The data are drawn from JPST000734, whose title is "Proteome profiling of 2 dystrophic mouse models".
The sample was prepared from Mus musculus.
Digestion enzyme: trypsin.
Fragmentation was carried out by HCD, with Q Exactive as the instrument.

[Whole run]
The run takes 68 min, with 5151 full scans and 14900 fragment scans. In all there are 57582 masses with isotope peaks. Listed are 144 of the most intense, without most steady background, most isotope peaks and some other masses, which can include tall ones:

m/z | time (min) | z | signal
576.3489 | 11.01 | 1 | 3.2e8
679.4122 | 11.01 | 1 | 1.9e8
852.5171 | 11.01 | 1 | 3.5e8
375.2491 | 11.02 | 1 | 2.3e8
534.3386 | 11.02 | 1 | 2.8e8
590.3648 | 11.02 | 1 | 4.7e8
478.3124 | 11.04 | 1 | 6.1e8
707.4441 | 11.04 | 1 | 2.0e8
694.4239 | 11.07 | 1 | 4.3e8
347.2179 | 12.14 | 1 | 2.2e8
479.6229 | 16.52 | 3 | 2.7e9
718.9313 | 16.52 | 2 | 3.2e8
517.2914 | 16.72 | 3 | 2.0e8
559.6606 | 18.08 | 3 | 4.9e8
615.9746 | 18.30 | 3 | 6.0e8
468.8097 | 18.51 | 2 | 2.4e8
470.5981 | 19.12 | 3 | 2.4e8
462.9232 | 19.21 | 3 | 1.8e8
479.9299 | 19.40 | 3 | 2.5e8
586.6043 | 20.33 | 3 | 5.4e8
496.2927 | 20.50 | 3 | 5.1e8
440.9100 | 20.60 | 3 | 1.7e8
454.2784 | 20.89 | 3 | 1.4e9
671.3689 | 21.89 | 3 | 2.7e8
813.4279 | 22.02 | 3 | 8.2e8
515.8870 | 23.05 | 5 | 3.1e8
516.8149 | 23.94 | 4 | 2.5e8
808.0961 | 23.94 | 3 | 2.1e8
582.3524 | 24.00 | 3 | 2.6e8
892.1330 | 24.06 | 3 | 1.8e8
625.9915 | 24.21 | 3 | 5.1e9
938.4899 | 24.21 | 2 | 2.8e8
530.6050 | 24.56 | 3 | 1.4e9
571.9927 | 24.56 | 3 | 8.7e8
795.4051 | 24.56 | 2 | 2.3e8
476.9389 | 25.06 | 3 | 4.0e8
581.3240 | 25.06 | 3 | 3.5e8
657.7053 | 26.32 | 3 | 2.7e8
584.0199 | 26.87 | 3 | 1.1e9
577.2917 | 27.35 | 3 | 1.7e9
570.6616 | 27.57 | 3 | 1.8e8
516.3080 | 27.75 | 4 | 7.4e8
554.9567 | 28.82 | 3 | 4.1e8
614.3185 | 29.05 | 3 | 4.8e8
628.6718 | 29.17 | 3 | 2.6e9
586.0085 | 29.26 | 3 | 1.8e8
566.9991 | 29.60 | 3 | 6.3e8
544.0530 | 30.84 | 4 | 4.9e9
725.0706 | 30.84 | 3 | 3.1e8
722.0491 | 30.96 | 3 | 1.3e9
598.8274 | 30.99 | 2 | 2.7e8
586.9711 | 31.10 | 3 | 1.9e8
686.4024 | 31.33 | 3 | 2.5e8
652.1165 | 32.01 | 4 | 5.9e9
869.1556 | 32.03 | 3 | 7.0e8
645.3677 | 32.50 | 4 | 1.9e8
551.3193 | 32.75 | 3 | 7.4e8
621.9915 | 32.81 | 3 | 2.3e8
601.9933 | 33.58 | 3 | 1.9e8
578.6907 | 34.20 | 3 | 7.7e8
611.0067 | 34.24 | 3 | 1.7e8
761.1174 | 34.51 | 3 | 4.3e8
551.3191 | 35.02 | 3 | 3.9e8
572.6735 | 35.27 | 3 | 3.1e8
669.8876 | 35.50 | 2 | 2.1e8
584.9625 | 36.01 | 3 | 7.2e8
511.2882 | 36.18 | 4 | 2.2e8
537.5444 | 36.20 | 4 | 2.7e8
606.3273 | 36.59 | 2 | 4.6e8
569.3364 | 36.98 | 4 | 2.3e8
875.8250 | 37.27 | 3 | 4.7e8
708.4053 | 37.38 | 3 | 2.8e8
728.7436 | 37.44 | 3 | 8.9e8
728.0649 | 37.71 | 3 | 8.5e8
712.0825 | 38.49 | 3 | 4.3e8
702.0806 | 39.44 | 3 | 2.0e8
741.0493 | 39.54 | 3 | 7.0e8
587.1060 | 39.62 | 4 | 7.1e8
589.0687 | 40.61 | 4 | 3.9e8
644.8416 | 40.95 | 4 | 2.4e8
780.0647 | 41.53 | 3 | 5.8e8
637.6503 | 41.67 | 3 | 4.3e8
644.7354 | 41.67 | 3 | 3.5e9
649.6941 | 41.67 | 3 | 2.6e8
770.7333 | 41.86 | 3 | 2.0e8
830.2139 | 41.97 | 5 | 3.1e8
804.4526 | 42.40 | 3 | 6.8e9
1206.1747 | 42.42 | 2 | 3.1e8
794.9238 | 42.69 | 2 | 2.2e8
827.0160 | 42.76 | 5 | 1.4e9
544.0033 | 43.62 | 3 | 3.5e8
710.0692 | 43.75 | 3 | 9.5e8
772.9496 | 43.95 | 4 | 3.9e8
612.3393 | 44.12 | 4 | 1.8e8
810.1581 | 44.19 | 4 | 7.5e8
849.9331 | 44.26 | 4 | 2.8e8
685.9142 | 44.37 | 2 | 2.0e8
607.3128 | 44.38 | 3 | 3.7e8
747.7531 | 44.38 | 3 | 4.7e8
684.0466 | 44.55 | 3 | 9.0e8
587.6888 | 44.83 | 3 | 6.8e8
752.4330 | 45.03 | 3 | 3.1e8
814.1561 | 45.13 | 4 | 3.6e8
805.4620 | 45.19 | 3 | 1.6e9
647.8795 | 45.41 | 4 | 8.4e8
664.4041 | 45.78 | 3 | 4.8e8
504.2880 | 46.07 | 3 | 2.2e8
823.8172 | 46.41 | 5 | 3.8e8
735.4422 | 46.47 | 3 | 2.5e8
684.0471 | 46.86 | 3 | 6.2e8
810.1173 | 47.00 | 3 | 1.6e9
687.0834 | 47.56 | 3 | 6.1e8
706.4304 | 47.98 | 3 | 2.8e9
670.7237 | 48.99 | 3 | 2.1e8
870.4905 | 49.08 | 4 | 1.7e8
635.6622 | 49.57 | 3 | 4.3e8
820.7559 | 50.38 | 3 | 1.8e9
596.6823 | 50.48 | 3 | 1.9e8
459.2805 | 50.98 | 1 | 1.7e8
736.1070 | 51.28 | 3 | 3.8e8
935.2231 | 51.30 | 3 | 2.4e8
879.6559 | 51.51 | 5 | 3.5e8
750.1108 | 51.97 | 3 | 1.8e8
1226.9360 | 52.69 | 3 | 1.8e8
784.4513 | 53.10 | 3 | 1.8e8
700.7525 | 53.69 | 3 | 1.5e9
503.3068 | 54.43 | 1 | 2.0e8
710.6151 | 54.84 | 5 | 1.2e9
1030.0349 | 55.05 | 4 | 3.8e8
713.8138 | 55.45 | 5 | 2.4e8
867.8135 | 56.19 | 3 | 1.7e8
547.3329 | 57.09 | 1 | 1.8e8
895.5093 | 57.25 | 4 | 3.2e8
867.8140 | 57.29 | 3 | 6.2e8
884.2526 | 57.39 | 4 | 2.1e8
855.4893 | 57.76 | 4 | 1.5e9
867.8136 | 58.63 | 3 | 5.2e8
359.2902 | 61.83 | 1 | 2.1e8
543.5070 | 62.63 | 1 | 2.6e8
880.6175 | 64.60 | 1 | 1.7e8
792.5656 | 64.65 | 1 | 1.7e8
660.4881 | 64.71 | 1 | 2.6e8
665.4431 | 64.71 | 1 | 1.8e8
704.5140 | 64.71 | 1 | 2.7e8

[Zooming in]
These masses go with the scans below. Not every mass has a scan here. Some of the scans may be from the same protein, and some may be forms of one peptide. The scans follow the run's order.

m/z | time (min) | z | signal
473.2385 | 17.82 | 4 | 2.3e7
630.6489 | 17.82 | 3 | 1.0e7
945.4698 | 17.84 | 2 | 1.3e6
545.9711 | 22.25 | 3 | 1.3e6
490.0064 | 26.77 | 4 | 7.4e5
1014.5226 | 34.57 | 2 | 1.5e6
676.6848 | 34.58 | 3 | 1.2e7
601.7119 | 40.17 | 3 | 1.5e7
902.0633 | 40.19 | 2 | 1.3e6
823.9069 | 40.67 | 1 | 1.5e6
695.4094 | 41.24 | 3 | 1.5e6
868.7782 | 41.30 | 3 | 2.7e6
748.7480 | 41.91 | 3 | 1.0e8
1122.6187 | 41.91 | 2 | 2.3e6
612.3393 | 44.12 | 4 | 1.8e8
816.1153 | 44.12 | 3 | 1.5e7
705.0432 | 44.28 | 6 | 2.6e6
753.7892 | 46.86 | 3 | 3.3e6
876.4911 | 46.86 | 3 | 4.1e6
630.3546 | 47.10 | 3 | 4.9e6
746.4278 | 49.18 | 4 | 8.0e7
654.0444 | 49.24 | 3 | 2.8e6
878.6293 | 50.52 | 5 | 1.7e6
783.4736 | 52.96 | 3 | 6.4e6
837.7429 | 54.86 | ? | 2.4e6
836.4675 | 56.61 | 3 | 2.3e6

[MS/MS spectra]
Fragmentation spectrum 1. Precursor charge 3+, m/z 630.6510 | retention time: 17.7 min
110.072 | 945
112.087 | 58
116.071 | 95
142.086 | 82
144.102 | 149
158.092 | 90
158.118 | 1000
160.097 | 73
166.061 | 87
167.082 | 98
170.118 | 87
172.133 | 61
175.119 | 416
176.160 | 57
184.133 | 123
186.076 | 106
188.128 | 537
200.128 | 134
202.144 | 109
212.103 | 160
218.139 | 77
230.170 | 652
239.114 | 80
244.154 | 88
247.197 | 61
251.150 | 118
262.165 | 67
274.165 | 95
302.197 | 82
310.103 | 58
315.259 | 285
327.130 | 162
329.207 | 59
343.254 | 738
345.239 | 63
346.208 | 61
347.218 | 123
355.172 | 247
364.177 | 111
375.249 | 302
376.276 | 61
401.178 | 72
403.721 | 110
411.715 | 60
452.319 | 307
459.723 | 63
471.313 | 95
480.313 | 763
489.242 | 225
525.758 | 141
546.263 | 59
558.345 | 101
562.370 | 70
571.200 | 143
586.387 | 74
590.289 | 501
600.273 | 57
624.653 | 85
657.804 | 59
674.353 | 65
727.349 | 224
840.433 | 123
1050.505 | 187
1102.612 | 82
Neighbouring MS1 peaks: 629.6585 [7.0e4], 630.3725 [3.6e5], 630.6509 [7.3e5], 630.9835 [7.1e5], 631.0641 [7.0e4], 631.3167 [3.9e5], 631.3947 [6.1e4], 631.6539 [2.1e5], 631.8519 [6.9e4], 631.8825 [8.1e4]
Best match: [+229.1629]-LHPNDEDIHTANER
Match confidence: 0.99
Source protein: Argininosuccinate lyase (Asl, Q91YI0)
Marked peaks: 110.072 (imm(H)); 112.087 (imm(R-NH3)); 158.092 (y1-NH3); 175.119 (y1); 212.103 (internal PN); 230.170 (cleaved tag); 239.114 (internal HT); 251.150 (internal IH); 315.259 (a1); 327.130 (internal PND); 343.254 (b1); 346.208 (b4^2+); 355.172 (y6-H2O^2+); 364.177 (y6^2+); 401.178 (y3-NH3); 403.721 (b5^2+); 411.715 (y7-H2O^2+); 452.319 (a2); 480.313 (b2); 489.242 (y4); 525.758 (b7^2+); 571.200 (internal PNDED); 590.289 (y5); 600.273 (y10^2+); 727.349 (y6); 840.433 (y7); 1050.505 (b7)

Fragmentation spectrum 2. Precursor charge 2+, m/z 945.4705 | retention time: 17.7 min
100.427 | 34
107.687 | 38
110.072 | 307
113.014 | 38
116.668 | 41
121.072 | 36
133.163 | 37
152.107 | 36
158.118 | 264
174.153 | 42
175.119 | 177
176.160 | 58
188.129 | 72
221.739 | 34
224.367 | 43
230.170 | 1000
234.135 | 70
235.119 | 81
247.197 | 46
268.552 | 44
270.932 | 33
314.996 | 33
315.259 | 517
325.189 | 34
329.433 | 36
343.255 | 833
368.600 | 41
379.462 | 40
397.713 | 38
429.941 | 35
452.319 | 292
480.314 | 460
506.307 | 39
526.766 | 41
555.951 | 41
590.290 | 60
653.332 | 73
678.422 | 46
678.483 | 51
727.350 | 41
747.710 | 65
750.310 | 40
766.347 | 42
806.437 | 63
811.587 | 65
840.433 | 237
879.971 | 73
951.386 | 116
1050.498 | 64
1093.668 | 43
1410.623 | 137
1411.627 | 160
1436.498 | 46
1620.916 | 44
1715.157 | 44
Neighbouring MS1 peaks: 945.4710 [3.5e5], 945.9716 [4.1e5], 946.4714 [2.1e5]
Same neutral mass as scan 1, in a different charge state and at about the same time. Shared peaks include scan 1's b1, b2, b7, y1, y5, y6 and y7.
Best match: [+229.1629]-LHPNDEDIHTANER
Match confidence: 0.99
Source protein: Argininosuccinate lyase (Asl, Q91YI0)
Marked peaks: 110.072 (imm(H)); 175.119 (y1); 230.170 (cleaved tag); 235.119 (internal HP); 315.259 (a1); 343.255 (b1); 452.319 (a2); 480.314 (b2); 590.290 (y5); 727.350 (y6); 806.437 (b5); 840.433 (y7); 1050.498 (b7); 1410.623 (y12); 1411.627 (y12 iso1)

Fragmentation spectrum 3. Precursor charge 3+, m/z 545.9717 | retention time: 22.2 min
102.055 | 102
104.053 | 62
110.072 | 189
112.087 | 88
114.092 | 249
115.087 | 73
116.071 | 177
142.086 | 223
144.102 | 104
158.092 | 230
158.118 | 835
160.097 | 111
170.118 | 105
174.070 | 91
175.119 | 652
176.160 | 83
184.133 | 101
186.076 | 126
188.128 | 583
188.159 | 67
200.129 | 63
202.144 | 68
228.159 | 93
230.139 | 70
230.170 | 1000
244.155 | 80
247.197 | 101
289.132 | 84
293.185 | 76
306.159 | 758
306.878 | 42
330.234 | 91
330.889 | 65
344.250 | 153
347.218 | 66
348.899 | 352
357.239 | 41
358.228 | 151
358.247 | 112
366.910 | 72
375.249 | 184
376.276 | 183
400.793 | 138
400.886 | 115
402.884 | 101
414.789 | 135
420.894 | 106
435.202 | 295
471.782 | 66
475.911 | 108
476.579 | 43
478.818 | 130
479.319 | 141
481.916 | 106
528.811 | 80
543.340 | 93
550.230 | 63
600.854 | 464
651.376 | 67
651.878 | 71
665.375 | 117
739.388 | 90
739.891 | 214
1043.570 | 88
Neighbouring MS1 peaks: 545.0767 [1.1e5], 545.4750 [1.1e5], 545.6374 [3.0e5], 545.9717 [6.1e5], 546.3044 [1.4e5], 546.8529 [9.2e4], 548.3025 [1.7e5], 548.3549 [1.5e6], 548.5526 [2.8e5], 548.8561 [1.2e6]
Best match: [+229.1629]-QK[+229.1629]LQEDEMR at M+1
Match confidence: 0.99
Source protein: UBX domain-containing protein 1 (Ubxn1, Q922Y1)
Marked peaks: 102.055 (imm(E)); 104.053 (imm(M)); 112.087 (imm(R-NH3)); 158.092 (y1-NH3); 175.119 (y1); 230.170 (cleaved tag); 289.132 (y2-NH3); 306.159 (y2); 330.234 (a1); 358.228 (b1); 358.247 (b2^2+); 414.789 (b3^2+); 435.202 (y3); 478.818 (b4^2+); 479.319 (b4^2+ iso1); 543.340 (b5^2+); 550.230 (y4); 600.854 (b6^2+); 665.375 (b7^2+)

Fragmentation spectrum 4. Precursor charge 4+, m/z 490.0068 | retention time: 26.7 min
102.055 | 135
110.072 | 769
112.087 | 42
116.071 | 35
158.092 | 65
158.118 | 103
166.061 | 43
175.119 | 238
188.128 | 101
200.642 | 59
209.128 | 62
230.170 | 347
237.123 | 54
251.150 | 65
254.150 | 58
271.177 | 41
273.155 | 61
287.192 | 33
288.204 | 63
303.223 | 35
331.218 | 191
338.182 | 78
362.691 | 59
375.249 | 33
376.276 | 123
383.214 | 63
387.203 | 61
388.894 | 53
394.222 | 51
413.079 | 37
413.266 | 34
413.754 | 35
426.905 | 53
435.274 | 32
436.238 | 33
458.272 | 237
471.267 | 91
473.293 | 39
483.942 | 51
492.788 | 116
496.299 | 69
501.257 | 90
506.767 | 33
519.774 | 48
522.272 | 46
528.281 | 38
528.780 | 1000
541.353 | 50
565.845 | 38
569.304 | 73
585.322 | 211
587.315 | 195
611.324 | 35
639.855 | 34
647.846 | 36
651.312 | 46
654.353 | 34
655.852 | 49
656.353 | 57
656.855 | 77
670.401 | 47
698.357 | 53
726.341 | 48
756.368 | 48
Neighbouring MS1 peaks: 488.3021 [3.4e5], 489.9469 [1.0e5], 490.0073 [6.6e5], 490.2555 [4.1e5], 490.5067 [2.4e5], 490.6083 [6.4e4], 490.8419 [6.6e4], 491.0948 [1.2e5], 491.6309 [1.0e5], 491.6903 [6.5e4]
Best match: [+229.1629]-TPLERDDLHESM[+15.9949]LR
Match confidence: 0.99
Source protein: Dystonin (Dst, Q91ZU6)
Marked peaks: 102.055 (imm(E)); 110.072 (imm(H)); 112.087 (imm(R-NH3)); 158.092 (y1-NH3); 175.119 (y1); 230.170 (cleaved tag); 251.150 (internal LH); 271.177 (y2-NH3); 288.204 (y2); 303.223 (a1); 331.218 (b1); 413.754 (b5^2+); 436.238 (b9^3+); 458.272 (y4-CH4SO); 471.267 (b6^2+); 519.774 (b7-H2O^2+); 522.272 (y4); 528.780 (b7^2+); 541.353 (b3); 585.322 (b8^2+); 587.315 (y5-CH4SO); 651.312 (y5); 670.401 (b4); 726.341 (internal PLERDD); 756.368 (y12-H2O^2+)

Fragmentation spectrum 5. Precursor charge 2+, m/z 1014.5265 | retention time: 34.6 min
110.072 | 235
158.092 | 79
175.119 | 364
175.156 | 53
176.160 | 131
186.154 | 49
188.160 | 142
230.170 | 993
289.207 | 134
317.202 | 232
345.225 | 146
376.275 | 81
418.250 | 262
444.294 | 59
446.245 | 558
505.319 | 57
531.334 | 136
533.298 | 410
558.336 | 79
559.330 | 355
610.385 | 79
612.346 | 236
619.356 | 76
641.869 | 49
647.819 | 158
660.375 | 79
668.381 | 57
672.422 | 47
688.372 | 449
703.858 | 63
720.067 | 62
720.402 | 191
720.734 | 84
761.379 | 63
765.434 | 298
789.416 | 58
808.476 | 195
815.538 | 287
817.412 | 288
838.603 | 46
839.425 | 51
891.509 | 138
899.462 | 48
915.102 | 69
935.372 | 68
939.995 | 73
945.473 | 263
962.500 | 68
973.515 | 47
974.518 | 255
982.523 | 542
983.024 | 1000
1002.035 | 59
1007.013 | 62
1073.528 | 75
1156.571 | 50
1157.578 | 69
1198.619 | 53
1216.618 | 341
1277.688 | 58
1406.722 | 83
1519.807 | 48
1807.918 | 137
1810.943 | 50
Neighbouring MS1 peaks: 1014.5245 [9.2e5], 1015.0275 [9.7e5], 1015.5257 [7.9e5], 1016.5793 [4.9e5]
Best match: [+229.1629]-SELEEQQM[+15.9949]HLNVGLR
Match confidence: 0.99
Source protein: Cytoplasmic dynein 1 heavy chain 1 (Dync1h1, Q9JHU4)
Marked peaks: 110.072 (imm(H)); 158.092 (y1-NH3); 175.119 (y1); 230.170 (cleaved tag); 289.207 (a1); 317.202 (b1); 345.225 (y3); 418.250 (a2); 444.294 (y4); 446.245 (b2); 531.334 (a3); 558.336 (y5); 559.330 (b3); 660.375 (a4); 688.372 (b4); 789.416 (a5); 808.476 (y7); 817.412 (b5); 945.473 (b6); 982.523 (precursor-CH4SO^2+); 983.024 (precursor-CH4SO^2+ iso1); 1073.528 (b7); 1156.571 (b8-CH4SO); 1157.578 (b8-CH4SO iso1)

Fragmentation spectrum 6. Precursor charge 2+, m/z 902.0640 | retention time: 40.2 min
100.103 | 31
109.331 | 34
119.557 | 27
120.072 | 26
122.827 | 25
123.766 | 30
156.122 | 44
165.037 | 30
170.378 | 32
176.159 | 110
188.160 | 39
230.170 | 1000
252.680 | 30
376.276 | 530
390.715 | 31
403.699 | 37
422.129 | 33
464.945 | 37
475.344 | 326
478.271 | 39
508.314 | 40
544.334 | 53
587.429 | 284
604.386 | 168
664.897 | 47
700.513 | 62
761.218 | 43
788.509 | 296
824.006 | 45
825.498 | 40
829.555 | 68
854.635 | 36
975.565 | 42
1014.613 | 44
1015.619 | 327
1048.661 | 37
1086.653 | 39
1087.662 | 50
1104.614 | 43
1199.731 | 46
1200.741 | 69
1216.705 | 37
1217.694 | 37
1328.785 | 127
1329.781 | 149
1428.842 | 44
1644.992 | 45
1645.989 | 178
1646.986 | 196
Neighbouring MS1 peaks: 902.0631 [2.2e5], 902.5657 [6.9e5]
Best match: [+229.1629]-K[+229.1629]LEADALEVK[+229.1629]
Match confidence: 0.99
Source protein: Early endosome antigen 1 (Eea1, Q8BL66)
Marked peaks: 230.170 (cleaved tag); 376.276 (y1); 475.344 (y2); 508.314 (b5^2+); 587.429 (b1); 604.386 (y3); 664.897 (b8^2+); 700.513 (b2); 788.509 (y5); 829.555 (b3); 1015.619 (b5); 1086.653 (b6); 1087.662 (b6 iso1); 1199.731 (b7); 1216.705 (y9); 1328.785 (b8); 1329.781 (b8 iso1)

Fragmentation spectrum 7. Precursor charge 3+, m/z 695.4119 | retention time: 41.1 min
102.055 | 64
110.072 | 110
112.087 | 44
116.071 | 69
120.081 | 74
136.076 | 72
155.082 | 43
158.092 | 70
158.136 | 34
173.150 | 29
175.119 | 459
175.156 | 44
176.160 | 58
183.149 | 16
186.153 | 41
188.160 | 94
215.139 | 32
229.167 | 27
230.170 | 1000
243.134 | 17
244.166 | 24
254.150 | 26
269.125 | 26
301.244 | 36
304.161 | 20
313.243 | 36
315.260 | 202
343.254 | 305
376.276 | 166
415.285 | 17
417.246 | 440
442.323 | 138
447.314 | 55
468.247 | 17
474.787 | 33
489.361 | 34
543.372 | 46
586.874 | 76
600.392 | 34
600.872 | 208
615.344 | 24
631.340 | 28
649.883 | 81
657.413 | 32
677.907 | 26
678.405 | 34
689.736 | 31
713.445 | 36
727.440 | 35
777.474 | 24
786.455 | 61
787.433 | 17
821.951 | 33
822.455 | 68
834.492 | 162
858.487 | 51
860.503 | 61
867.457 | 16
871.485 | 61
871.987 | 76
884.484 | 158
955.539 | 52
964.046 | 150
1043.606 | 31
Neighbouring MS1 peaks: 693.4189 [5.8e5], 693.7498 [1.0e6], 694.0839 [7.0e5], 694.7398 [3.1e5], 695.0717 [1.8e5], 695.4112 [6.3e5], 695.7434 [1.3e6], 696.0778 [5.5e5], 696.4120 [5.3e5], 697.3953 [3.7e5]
Best match: [+229.1629]-IVTGGEGK[+229.1629]PGVVDLER
Match confidence: 0.99
Source protein: Transport and Golgi organization protein 1 homolog (Mia3, Q8BI84)
Marked peaks: 102.055 (imm(E)); 112.087 (imm(R-NH3)); 155.082 (internal PG); 158.092 (y1-NH3); 175.119 (y1); 215.139 (internal LE-CO); 230.170 (cleaved tag); 243.134 (internal LE); 254.150 (internal PGV); 304.161 (y2); 315.260 (a1); 343.254 (b1); 415.285 (internal GK[+229.1629]); 417.246 (y3); 442.323 (b2); 468.247 (internal PGVVD); 543.372 (b3); 600.392 (b4); 600.872 (b8^2+); 631.340 (y5); 649.883 (y10^2+); 657.413 (b5); 677.907 (b10^2+); 678.405 (b10^2+ iso1); 689.736 (precursor-NH3^3+); 727.440 (b11^2+); 786.455 (b6); 787.433 (y7); 821.951 (y14^2+); 834.492 (b13^2+); 867.457 (y8-NH3); 871.485 (y15^2+); 871.987 (y15^2+ iso1); 884.484 (y8)

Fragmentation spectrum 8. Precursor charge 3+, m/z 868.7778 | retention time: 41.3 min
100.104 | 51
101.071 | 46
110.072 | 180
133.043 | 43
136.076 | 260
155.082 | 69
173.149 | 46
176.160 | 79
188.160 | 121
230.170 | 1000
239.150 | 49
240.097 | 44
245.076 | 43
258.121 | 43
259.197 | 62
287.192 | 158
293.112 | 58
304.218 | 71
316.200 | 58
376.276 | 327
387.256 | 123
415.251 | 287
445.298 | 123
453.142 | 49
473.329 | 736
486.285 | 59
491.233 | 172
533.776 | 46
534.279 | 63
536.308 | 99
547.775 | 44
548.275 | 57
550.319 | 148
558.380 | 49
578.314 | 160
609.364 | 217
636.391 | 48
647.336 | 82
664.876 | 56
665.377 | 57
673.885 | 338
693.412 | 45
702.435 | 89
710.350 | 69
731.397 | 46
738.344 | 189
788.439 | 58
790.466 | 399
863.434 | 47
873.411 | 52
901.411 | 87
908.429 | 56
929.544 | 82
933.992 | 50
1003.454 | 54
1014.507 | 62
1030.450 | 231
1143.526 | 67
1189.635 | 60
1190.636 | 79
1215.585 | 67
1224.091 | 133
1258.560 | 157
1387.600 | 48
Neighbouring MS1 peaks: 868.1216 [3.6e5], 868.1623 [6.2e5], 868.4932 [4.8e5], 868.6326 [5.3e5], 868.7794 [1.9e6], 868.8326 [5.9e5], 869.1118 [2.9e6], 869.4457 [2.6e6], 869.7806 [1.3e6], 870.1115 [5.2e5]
Best match: [+229.1629]-GQYC[+57.0215]YELDETAVRPGYPK[+229.1629]
Match confidence: 0.99
Source protein: Vitronectin (Vtn, P29788)
Marked peaks: 101.071 (imm(Q)); 133.043 (imm(C(cam))); 136.076 (imm(Y)); 155.082 (internal PG); 230.170 (cleaved tag); 245.076 (internal DE); 259.197 (a1); 287.192 (b1); 293.112 (internal YE); 376.276 (y1); 387.256 (a2); 415.251 (b2); 453.142 (internal C[+57.0215]YE); 473.329 (y2); 550.319 (a3); 578.314 (b3); 609.364 (y9^2+); 636.391 (y3); 664.876 (y10-H2O^2+); 665.377 (y10-NH3^2+); 673.885 (y10^2+); 693.412 (y4); 710.350 (a4); 731.397 (y11^2+); 738.344 (b4); 790.466 (y5); 873.411 (a5); 901.411 (b5); 929.544 (y6-NH3); 933.992 (y14^2+); 1030.450 (b6); 1143.526 (b7); 1258.560 (b8); 1387.600 (b9)

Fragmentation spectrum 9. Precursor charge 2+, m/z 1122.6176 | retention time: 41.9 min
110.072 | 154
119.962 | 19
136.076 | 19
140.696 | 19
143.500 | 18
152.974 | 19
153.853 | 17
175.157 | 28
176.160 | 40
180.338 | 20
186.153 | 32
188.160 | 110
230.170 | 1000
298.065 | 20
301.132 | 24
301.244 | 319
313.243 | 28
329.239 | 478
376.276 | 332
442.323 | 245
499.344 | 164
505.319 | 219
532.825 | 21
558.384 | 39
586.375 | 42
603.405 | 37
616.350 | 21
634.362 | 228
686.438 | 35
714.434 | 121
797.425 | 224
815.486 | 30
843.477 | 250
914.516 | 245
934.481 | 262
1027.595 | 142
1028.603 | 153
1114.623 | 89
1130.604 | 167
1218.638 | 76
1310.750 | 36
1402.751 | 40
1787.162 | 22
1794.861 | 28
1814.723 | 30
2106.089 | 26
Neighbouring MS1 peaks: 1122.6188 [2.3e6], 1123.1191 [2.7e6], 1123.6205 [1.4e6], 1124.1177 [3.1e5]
Best match: [+229.1629]-VLGSQEALSPVHYEEK[+229.1629]
Match confidence: 0.99
Source protein: Amine oxidase [flavin-containing] A (Maoa, Q64133)
Marked peaks: 110.072 (imm(H)); 136.076 (imm(Y)); 230.170 (cleaved tag); 301.132 (internal HY); 301.244 (a1); 329.239 (b1); 376.276 (y1); 442.323 (b2); 499.344 (b3); 505.319 (y2); 558.384 (a4); 586.375 (b4); 616.350 (y3-H2O); 634.362 (y3); 686.438 (a5); 714.434 (b5); 797.425 (y4); 815.486 (a6); 843.477 (b6); 914.516 (b7); 934.481 (y5); 1027.595 (b8); 1028.603 (b8 iso1); 1114.623 (b9); 1130.604 (y7); 1310.750 (b11)

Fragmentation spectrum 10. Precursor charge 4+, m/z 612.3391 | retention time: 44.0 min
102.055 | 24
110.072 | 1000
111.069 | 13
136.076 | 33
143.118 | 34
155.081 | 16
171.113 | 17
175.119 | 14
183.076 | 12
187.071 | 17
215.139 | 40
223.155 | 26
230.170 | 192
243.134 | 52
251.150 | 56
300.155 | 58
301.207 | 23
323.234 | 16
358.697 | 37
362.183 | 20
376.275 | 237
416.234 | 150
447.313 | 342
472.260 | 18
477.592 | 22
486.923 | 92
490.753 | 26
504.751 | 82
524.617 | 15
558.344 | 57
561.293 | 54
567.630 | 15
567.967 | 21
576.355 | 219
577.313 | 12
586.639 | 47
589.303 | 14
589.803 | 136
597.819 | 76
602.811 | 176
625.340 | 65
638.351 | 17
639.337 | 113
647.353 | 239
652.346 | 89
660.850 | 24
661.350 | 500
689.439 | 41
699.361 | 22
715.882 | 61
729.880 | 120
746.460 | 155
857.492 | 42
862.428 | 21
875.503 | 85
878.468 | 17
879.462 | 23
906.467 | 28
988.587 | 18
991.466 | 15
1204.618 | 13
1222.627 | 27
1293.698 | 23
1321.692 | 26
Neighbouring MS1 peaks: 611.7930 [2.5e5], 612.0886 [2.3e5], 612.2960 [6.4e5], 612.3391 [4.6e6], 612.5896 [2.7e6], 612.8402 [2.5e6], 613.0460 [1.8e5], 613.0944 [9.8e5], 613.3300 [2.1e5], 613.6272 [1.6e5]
Best match: [+229.1629]-ADSGRYELTVHLEGLEAK[+229.1629]
Match confidence: 0.99
Source protein: Myosin-binding protein H (Mybph, P70402)
Marked peaks: 102.055 (imm(E)); 110.072 (imm(H)); 136.076 (imm(Y)); 143.118 (internal GL-CO); 171.113 (internal GL); 187.071 (internal EG); 215.139 (internal LT); 223.155 (internal HL-CO); 230.170 (cleaved tag); 243.134 (internal EL); 251.150 (internal HL); 300.155 (internal LEG); 301.207 (b1); 358.697 (b5^2+); 376.275 (y1); 416.234 (b2); 447.313 (y2); 486.923 (b11^3+); 504.751 (b7^2+); 524.617 (b12^3+); 558.344 (y3-H2O); 561.293 (b8^2+); 567.630 (b13^3+); 567.967 (b13^3+ iso1); 576.355 (y3); 586.639 (b14^3+); 602.811 (b9-H2O^2+); 652.346 (b10-H2O^2+); 661.350 (b10^2+); 689.439 (y4); 699.361 (b5-NH3); 729.880 (b11^2+); 746.460 (y5); 857.492 (y6-H2O); 862.428 (b6-NH3); 875.503 (y6); 988.587 (y7); 991.466 (b7-NH3); 1204.618 (b9-H2O); 1222.627 (b9); 1293.698 (a10); 1321.692 (b10)

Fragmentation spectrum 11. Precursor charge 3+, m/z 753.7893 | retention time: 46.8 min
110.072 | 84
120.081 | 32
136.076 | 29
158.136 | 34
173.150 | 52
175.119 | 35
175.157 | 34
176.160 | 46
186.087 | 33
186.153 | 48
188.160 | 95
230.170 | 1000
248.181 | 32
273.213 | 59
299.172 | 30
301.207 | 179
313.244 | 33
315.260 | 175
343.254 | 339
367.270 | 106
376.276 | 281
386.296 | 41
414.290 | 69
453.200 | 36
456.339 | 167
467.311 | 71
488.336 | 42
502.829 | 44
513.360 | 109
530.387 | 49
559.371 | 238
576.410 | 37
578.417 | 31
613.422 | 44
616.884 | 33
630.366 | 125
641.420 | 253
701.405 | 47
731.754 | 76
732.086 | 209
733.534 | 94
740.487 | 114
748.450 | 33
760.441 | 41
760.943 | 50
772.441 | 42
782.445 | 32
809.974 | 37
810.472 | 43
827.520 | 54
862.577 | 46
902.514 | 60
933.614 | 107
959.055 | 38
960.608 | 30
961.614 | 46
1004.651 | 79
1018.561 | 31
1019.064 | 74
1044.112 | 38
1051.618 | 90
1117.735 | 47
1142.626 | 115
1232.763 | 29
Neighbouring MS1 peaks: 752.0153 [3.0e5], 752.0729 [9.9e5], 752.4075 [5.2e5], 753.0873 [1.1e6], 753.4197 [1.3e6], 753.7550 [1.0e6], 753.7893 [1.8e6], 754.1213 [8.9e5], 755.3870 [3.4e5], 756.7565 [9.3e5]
Best match: [+229.1629]-LLGQVSAEDLAAEK[+229.1629]K[+229.1629]
Match confidence: 0.99
Source protein: Biliverdin reductase A (Blvra, Q9CY64)
Marked peaks: 186.087 (internal GQ); 230.170 (cleaved tag); 299.172 (internal LGQ); 315.260 (a1); 343.254 (b1); 367.270 (y2^2+); 376.276 (y1); 456.339 (b2); 467.311 (y4^2+); 502.829 (y5^2+); 513.360 (b3); 559.371 (y6^2+); 613.422 (a4); 616.884 (y7^2+); 641.420 (b4); 733.534 (y2); 740.487 (b5); 760.441 (y10^2+); 760.943 (y10^2+ iso1); 809.974 (y11^2+); 810.472 (y11^2+ iso1); 827.520 (b6); 862.577 (y3); 902.514 (y13^2+); 933.614 (y4); 959.055 (y14^2+); 1004.651 (y5); 1117.735 (y6); 1142.626 (b9); 1232.763 (y7)

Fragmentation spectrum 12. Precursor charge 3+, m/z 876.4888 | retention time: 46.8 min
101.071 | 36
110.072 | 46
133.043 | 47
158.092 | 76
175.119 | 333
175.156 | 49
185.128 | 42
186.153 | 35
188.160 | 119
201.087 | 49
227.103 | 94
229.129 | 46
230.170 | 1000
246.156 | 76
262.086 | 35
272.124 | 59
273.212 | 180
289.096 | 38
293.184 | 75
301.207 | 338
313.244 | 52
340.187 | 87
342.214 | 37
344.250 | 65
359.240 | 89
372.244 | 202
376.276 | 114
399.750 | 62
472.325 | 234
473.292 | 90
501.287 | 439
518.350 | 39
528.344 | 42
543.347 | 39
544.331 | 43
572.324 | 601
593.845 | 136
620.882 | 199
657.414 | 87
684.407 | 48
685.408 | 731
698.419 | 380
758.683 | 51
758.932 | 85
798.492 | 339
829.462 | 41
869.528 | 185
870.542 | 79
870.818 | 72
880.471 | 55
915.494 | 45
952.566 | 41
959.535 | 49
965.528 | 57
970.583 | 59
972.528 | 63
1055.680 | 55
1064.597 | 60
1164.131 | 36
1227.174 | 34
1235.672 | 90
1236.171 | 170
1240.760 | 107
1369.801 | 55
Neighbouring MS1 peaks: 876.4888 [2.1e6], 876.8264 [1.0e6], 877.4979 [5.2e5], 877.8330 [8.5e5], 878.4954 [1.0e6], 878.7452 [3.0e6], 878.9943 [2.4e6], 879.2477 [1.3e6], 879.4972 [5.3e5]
Best match: [+229.1629]-AAEALLATC[+57.0215]QEGQK[+229.1629]PEILAR
Match confidence: 0.99
Source protein: Nesprin-3 (Syne3, Q4FZC9)
Marked peaks: 101.071 (imm(Q)); 133.043 (imm(C(cam))); 158.092 (y1-NH3); 175.119 (y1); 185.128 (internal AL); 201.087 (internal AE); 227.103 (internal PE); 229.129 (y2-NH3); 230.170 (cleaved tag); 246.156 (y2); 262.086 (internal TC[+57.0215]); 272.124 (internal AEA); 273.212 (a1); 289.096 (internal C[+57.0215]Q); 301.207 (b1); 340.187 (internal PEI); 342.214 (y3-NH3); 344.250 (a2); 359.240 (y3); 372.244 (b2); 472.325 (y4); 473.292 (a3); 501.287 (b3); 528.344 (y7^2+); 543.347 (internal GQK[+229.1629]); 544.331 (a4); 572.324 (b4); 620.882 (y9^2+); 657.414 (a5); 685.408 (b5); 698.419 (y6); 798.492 (b6); 869.528 (b7); 870.818 (precursor-NH3^3+); 915.494 (y14^2+); 952.566 (b8-H2O); 965.528 (b14^2+); 970.583 (b8); 1055.680 (y7); 1164.131 (y19^2+); 1227.174 (b19^2+); 1240.760 (y9); 1369.801 (y10)

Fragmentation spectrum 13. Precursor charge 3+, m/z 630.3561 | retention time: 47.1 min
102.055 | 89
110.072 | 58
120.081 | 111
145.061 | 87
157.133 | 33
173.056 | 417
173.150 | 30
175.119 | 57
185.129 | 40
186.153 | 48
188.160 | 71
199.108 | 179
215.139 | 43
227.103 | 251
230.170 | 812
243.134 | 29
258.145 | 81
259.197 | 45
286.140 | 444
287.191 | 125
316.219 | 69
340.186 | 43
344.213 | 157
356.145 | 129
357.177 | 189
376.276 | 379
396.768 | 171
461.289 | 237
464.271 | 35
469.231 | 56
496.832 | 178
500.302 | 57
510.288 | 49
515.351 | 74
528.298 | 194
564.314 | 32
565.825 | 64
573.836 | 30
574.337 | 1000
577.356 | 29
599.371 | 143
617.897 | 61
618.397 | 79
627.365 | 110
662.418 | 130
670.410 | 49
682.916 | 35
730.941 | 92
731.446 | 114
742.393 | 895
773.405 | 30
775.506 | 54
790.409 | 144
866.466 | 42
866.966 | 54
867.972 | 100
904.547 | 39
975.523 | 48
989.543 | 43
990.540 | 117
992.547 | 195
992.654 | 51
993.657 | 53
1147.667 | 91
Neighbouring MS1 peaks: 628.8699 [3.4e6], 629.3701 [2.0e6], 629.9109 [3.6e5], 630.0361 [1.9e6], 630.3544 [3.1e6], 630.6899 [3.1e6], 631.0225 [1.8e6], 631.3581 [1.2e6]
Best match: [+229.1629]-GGPSVDPEELFRK[+229.1629]
Match confidence: 0.99
Source protein: DnaJ homolog subfamily A member 3, mitochondrial (Dnaja3, Q99M87)
Marked peaks: 102.055 (imm(E)); 120.081 (imm(F)); 199.108 (internal PE-CO); 215.139 (internal EL-CO); 227.103 (internal PE); 230.170 (cleaved tag); 243.134 (internal EL); 259.197 (a1); 287.191 (b1); 316.219 (a2); 344.213 (b2); 356.145 (internal PEE); 376.276 (y1); 396.768 (y4^2+); 461.289 (y5^2+); 469.231 (internal PEEL); 500.302 (a4); 510.288 (b4-H2O); 515.351 (y2-NH3); 528.298 (b4); 565.825 (y7-NH3^2+); 574.337 (y7^2+); 599.371 (a5); 627.365 (b5); 662.418 (y3-NH3); 742.393 (b6); 775.506 (y4-NH3); 904.547 (y5-NH3); 1147.667 (y7)

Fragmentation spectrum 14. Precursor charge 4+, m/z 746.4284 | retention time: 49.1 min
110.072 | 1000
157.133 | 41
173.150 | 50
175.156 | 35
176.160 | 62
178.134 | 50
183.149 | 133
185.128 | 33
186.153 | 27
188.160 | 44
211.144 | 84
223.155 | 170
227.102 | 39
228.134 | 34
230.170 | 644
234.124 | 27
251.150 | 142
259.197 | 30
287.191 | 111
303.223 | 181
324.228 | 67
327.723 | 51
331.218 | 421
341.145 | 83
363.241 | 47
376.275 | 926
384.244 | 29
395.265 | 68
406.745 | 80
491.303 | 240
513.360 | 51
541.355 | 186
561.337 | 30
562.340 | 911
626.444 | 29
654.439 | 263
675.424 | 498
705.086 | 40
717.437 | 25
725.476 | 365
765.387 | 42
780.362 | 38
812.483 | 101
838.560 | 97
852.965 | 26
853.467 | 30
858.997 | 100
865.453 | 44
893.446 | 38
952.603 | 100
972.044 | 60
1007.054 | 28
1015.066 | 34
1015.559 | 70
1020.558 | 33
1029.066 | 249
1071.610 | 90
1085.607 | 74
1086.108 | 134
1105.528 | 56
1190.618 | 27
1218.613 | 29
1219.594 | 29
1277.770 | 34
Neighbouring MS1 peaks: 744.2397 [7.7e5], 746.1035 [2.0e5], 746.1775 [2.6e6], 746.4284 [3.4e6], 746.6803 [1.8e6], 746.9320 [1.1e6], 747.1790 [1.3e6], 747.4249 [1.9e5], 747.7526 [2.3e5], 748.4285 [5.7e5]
Best match: no reliable match

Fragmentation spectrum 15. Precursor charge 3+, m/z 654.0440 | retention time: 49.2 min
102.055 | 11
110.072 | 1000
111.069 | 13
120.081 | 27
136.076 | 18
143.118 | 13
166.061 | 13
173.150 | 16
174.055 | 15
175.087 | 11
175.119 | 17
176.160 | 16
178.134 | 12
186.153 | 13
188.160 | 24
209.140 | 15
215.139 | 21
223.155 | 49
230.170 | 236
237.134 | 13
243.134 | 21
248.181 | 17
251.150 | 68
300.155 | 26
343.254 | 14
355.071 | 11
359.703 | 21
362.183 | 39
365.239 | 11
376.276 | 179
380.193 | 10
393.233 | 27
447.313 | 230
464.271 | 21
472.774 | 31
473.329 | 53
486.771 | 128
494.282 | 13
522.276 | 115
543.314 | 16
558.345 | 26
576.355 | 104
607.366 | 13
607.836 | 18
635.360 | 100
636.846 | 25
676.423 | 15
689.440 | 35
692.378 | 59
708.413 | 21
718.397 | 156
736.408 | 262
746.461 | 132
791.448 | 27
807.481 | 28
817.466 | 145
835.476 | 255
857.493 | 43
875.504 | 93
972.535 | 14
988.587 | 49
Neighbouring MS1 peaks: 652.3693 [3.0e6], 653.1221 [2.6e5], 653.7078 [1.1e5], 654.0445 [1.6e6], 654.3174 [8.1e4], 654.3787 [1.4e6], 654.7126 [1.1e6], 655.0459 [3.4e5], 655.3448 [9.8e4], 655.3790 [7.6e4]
Against scan 10, this peptide measures about 486.22 Da lighter. The peaks in common include that scan's y1, y2, y3, y4, y5, y6 and y7. Moved by the same mass, divided by the ion's charge: that scan's b9 to 736.408 (b4 here), b10 to 835.476 (b5 here), b11^2+ to 486.771 (b6^2+ here).
Best match: [+229.1629]-YELTVHLEGLEAK[+229.1629]
Match confidence: 0.99
Source protein: Myosin-binding protein H (Mybph, P70402)
Marked peaks: 102.055 (imm(E)); 110.072 (imm(H)); 136.076 (imm(Y)); 209.140 (internal VH-CO); 215.139 (internal LT); 223.155 (internal HL-CO); 230.170 (cleaved tag); 237.134 (internal VH); 243.134 (internal EL); 251.150 (internal HL); 300.155 (internal LEG); 362.183 (internal HLE-H2O); 365.239 (a1); 376.276 (y1); 380.193 (internal HLE); 393.233 (b1); 447.313 (y2); 486.771 (b6^2+); 494.282 (a2); 522.276 (b2); 543.314 (b7^2+); 558.345 (y3-H2O); 576.355 (y3); 607.366 (a3); 607.836 (b8^2+); 635.360 (b3); 689.440 (y4); 708.413 (a4); 718.397 (b4-H2O); 736.408 (b4); 746.461 (y5); 807.481 (a5); 817.466 (b5-H2O); 835.476 (b5); 857.493 (y6-H2O); 875.504 (y6); 972.535 (b6); 988.587 (y7)

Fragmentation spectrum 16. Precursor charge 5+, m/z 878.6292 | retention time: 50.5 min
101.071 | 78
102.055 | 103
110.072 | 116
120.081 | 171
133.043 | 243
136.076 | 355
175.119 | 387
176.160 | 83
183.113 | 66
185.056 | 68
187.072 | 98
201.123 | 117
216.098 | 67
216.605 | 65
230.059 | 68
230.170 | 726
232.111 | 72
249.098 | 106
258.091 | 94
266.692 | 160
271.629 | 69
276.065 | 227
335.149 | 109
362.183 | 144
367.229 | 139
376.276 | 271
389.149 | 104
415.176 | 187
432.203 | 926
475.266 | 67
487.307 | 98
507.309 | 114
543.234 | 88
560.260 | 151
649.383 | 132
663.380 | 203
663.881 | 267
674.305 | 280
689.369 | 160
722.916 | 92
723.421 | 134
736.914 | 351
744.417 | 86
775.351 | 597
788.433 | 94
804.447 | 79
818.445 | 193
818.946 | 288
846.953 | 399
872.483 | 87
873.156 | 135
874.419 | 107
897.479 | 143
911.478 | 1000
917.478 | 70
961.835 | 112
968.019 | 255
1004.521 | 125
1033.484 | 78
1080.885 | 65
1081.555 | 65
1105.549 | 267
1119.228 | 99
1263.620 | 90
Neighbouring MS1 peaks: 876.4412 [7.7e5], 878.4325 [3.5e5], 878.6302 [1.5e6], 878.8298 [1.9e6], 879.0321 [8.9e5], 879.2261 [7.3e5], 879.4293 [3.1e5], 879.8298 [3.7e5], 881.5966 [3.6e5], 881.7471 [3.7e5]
Best match: [+229.1629]-HTYLLRPSQFYGELC[+57.0215]DLSDK[+229.1629]EVEDC[+57.0215]VTNQPC[+57.0215]R at M+1
Match confidence: 0.99
Source protein: Complement component C8 beta chain (C8b, Q8BH35)
Marked peaks: 101.071 (imm(Q)); 102.055 (imm(E)); 110.072 (imm(H)); 120.081 (imm(F)); 133.043 (imm(C(cam))); 136.076 (imm(Y)); 175.119 (y1); 183.113 (internal LS-H2O); 187.072 (internal GE); 201.123 (internal LS); 216.098 (internal SQ); 216.605 (y3^2+); 230.170 (cleaved tag); 258.091 (internal PC[+57.0215]); 276.065 (internal C[+57.0215]D); 335.149 (y2); 367.229 (b1); 389.149 (internal LC[+57.0215]D); 415.176 (y3-NH3); 432.203 (y3); 487.307 (internal K[+229.1629]E); 507.309 (b6^2+); 543.234 (y4-NH3); 560.260 (y4); 663.380 (b9^2+); 663.881 (b9^2+ iso1); 674.305 (y5); 689.369 (internal SDK[+229.1629]E); 736.914 (b10^2+); 744.417 (b4); 775.351 (y6); 818.445 (b11^2+); 818.946 (b11^2+ iso1); 846.953 (b12^2+); 874.419 (y7); 911.478 (b13^2+); 968.019 (b14^2+); 1004.521 (b21^3+); 1033.484 (y15^2+); 1105.549 (b16^2+)

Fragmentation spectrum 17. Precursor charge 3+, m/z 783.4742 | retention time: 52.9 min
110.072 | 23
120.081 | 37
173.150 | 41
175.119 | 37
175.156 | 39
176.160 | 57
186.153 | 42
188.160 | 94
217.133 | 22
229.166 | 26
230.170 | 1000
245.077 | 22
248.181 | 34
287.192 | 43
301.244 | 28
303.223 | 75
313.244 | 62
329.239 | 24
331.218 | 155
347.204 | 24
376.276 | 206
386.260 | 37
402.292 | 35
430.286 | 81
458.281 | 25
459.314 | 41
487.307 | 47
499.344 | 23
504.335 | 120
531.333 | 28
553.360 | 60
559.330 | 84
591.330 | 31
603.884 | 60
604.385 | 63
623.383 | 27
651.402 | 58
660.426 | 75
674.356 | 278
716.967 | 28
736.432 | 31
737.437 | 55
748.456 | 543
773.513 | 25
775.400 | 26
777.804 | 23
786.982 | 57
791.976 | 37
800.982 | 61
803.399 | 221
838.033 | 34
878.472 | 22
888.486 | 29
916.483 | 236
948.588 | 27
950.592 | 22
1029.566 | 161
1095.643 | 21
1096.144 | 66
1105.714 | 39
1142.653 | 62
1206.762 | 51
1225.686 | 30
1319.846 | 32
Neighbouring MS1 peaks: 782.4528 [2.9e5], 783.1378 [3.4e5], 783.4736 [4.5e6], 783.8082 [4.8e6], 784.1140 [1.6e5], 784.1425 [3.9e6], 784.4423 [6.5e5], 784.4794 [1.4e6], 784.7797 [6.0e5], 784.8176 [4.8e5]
Best match: [+229.1629]-TVEDELLLTK[+229.1629]PFQK[+229.1629]
Match confidence: 0.99
Source protein: Protein FRA10AC1 homolog (Fra10ac1, Q8BP78)
Marked peaks: 120.081 (imm(F)); 230.170 (cleaved tag); 245.077 (internal ED); 303.223 (a1); 331.218 (b1); 376.276 (y1); 402.292 (a2); 430.286 (b2); 459.314 (internal TK[+229.1629]); 487.307 (y2-NH3); 504.335 (y2); 531.333 (a3); 553.360 (y5^2+); 559.330 (b3); 603.884 (y6^2+); 604.385 (y6^2+ iso1); 651.402 (y3); 660.426 (y7^2+); 674.356 (b4); 716.967 (y8^2+); 748.456 (y4); 773.513 (y9^2+); 775.400 (a5); 777.804 (precursor-NH3^3+); 791.976 (b10-H2O^2+); 800.982 (b10^2+); 803.399 (b5); 838.033 (y10^2+); 888.486 (a6); 916.483 (b6); 1029.566 (b7); 1105.714 (y5); 1142.653 (b8); 1206.762 (y6); 1225.686 (b9-H2O); 1319.846 (y7)

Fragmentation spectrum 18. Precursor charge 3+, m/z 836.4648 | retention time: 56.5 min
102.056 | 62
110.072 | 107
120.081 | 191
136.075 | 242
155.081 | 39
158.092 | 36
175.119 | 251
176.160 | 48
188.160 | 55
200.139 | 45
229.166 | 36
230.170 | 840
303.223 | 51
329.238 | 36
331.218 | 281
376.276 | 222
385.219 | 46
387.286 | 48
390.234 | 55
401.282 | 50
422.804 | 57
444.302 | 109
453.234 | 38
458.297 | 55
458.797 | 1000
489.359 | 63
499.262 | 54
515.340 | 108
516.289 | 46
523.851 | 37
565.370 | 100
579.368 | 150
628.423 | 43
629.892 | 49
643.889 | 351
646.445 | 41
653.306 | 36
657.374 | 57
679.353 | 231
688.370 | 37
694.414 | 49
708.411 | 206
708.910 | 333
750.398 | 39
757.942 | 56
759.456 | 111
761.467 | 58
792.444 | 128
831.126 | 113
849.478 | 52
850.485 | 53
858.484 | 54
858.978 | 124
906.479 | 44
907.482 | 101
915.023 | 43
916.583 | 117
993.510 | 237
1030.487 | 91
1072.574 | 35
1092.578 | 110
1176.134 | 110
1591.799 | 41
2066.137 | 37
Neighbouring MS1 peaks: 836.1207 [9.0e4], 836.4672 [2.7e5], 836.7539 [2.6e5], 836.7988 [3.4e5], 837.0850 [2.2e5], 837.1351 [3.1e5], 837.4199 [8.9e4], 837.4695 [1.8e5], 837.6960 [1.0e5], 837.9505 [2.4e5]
Best match: [+229.1629]-TIK[+229.1629]DLQEEVSNLYNNIR
Match confidence: 0.99
Source protein: E3 UFM1-protein ligase 1 (Ufl1, Q8CCJ3)
Marked peaks: 102.056 (imm(E)); 136.075 (imm(Y)); 158.092 (y1-NH3); 175.119 (y1); 230.170 (cleaved tag); 303.223 (a1); 331.218 (b1); 385.219 (y3-NH3); 401.282 (b3^2+); 444.302 (b2); 458.797 (b4^2+); 499.262 (y4-NH3); 515.340 (b5^2+); 516.289 (y4); 579.368 (b6^2+); 643.889 (b7^2+); 679.353 (y5); 708.411 (b8^2+); 708.910 (b8^2+ iso1); 757.942 (b9^2+); 849.478 (b11-H2O^2+); 858.484 (b11^2+); 906.479 (y7); 915.023 (b12^2+); 916.583 (b4); 993.510 (y8); 1092.578 (y9); 1591.799 (y13)

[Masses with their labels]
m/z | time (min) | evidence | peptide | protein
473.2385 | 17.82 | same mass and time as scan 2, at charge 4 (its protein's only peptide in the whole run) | [+229.1629]-LHPNDEDIHTANER | Asl (rests on one peptide)
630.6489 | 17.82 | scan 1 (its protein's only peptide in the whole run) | [+229.1629]-LHPNDEDIHTANER | Asl (rests on one peptide)
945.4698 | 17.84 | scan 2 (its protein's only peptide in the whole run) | [+229.1629]-LHPNDEDIHTANER | Asl (rests on one peptide)
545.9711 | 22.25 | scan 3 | [+229.1629]-QK[+229.1629]LQEDEMR at M+1 | Ubxn1
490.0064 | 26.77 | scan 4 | [+229.1629]-TPLERDDLHESM[+15.9949]LR | Dst
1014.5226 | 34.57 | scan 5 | [+229.1629]-SELEEQQM[+15.9949]HLNVGLR | Dync1h1
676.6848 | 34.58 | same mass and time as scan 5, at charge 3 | [+229.1629]-SELEEQQM[+15.9949]HLNVGLR | Dync1h1
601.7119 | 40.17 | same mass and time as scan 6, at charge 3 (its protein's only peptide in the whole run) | [+229.1629]-K[+229.1629]LEADALEVK[+229.1629] | Eea1 (rests on one peptide)
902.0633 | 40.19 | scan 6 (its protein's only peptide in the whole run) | [+229.1629]-K[+229.1629]LEADALEVK[+229.1629] | Eea1 (rests on one peptide)
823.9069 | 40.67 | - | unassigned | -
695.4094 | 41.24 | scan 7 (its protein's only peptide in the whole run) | [+229.1629]-IVTGGEGK[+229.1629]PGVVDLER | Mia3 (rests on one peptide)
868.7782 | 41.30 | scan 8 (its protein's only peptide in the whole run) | [+229.1629]-GQYC[+57.0215]YELDETAVRPGYPK[+229.1629] | Vtn (rests on one peptide)
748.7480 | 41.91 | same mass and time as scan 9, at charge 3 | [+229.1629]-VLGSQEALSPVHYEEK[+229.1629] | Maoa
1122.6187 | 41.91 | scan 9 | [+229.1629]-VLGSQEALSPVHYEEK[+229.1629] | Maoa
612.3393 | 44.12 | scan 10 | [+229.1629]-ADSGRYELTVHLEGLEAK[+229.1629] | Mybph
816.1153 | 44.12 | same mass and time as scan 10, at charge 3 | [+229.1629]-ADSGRYELTVHLEGLEAK[+229.1629] | Mybph
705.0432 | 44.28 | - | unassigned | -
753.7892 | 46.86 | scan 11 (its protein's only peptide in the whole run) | [+229.1629]-LLGQVSAEDLAAEK[+229.1629]K[+229.1629] | Blvra (rests on one peptide)
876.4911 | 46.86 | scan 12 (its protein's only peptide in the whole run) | [+229.1629]-AAEALLATC[+57.0215]QEGQK[+229.1629]PEILAR | Syne3 (rests on one peptide)
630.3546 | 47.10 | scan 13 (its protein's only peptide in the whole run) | [+229.1629]-GGPSVDPEELFRK[+229.1629] | Dnaja3 (rests on one peptide)
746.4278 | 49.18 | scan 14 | unassigned | -
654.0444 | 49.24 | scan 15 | [+229.1629]-YELTVHLEGLEAK[+229.1629] | Mybph
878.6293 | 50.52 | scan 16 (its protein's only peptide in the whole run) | [+229.1629]-HTYLLRPSQFYGELC[+57.0215]DLSDK[+229.1629]EVEDC[+57.0215]VTNQPC[+57.0215]R at M+1 | C8b (rests on one peptide)
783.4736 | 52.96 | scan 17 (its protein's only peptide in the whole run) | [+229.1629]-TVEDELLLTK[+229.1629]PFQK[+229.1629] | Fra10ac1 (rests on one peptide)
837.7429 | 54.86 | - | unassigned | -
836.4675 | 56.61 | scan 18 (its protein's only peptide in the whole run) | [+229.1629]-TIK[+229.1629]DLQEEVSNLYNNIR | Ufl1 (rests on one peptide)

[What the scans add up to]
- Scans 10 and 15: 2 peptides of Myosin-binding protein H (Mybph, P70402). These scans cover residues 245-262 of its 483 residues.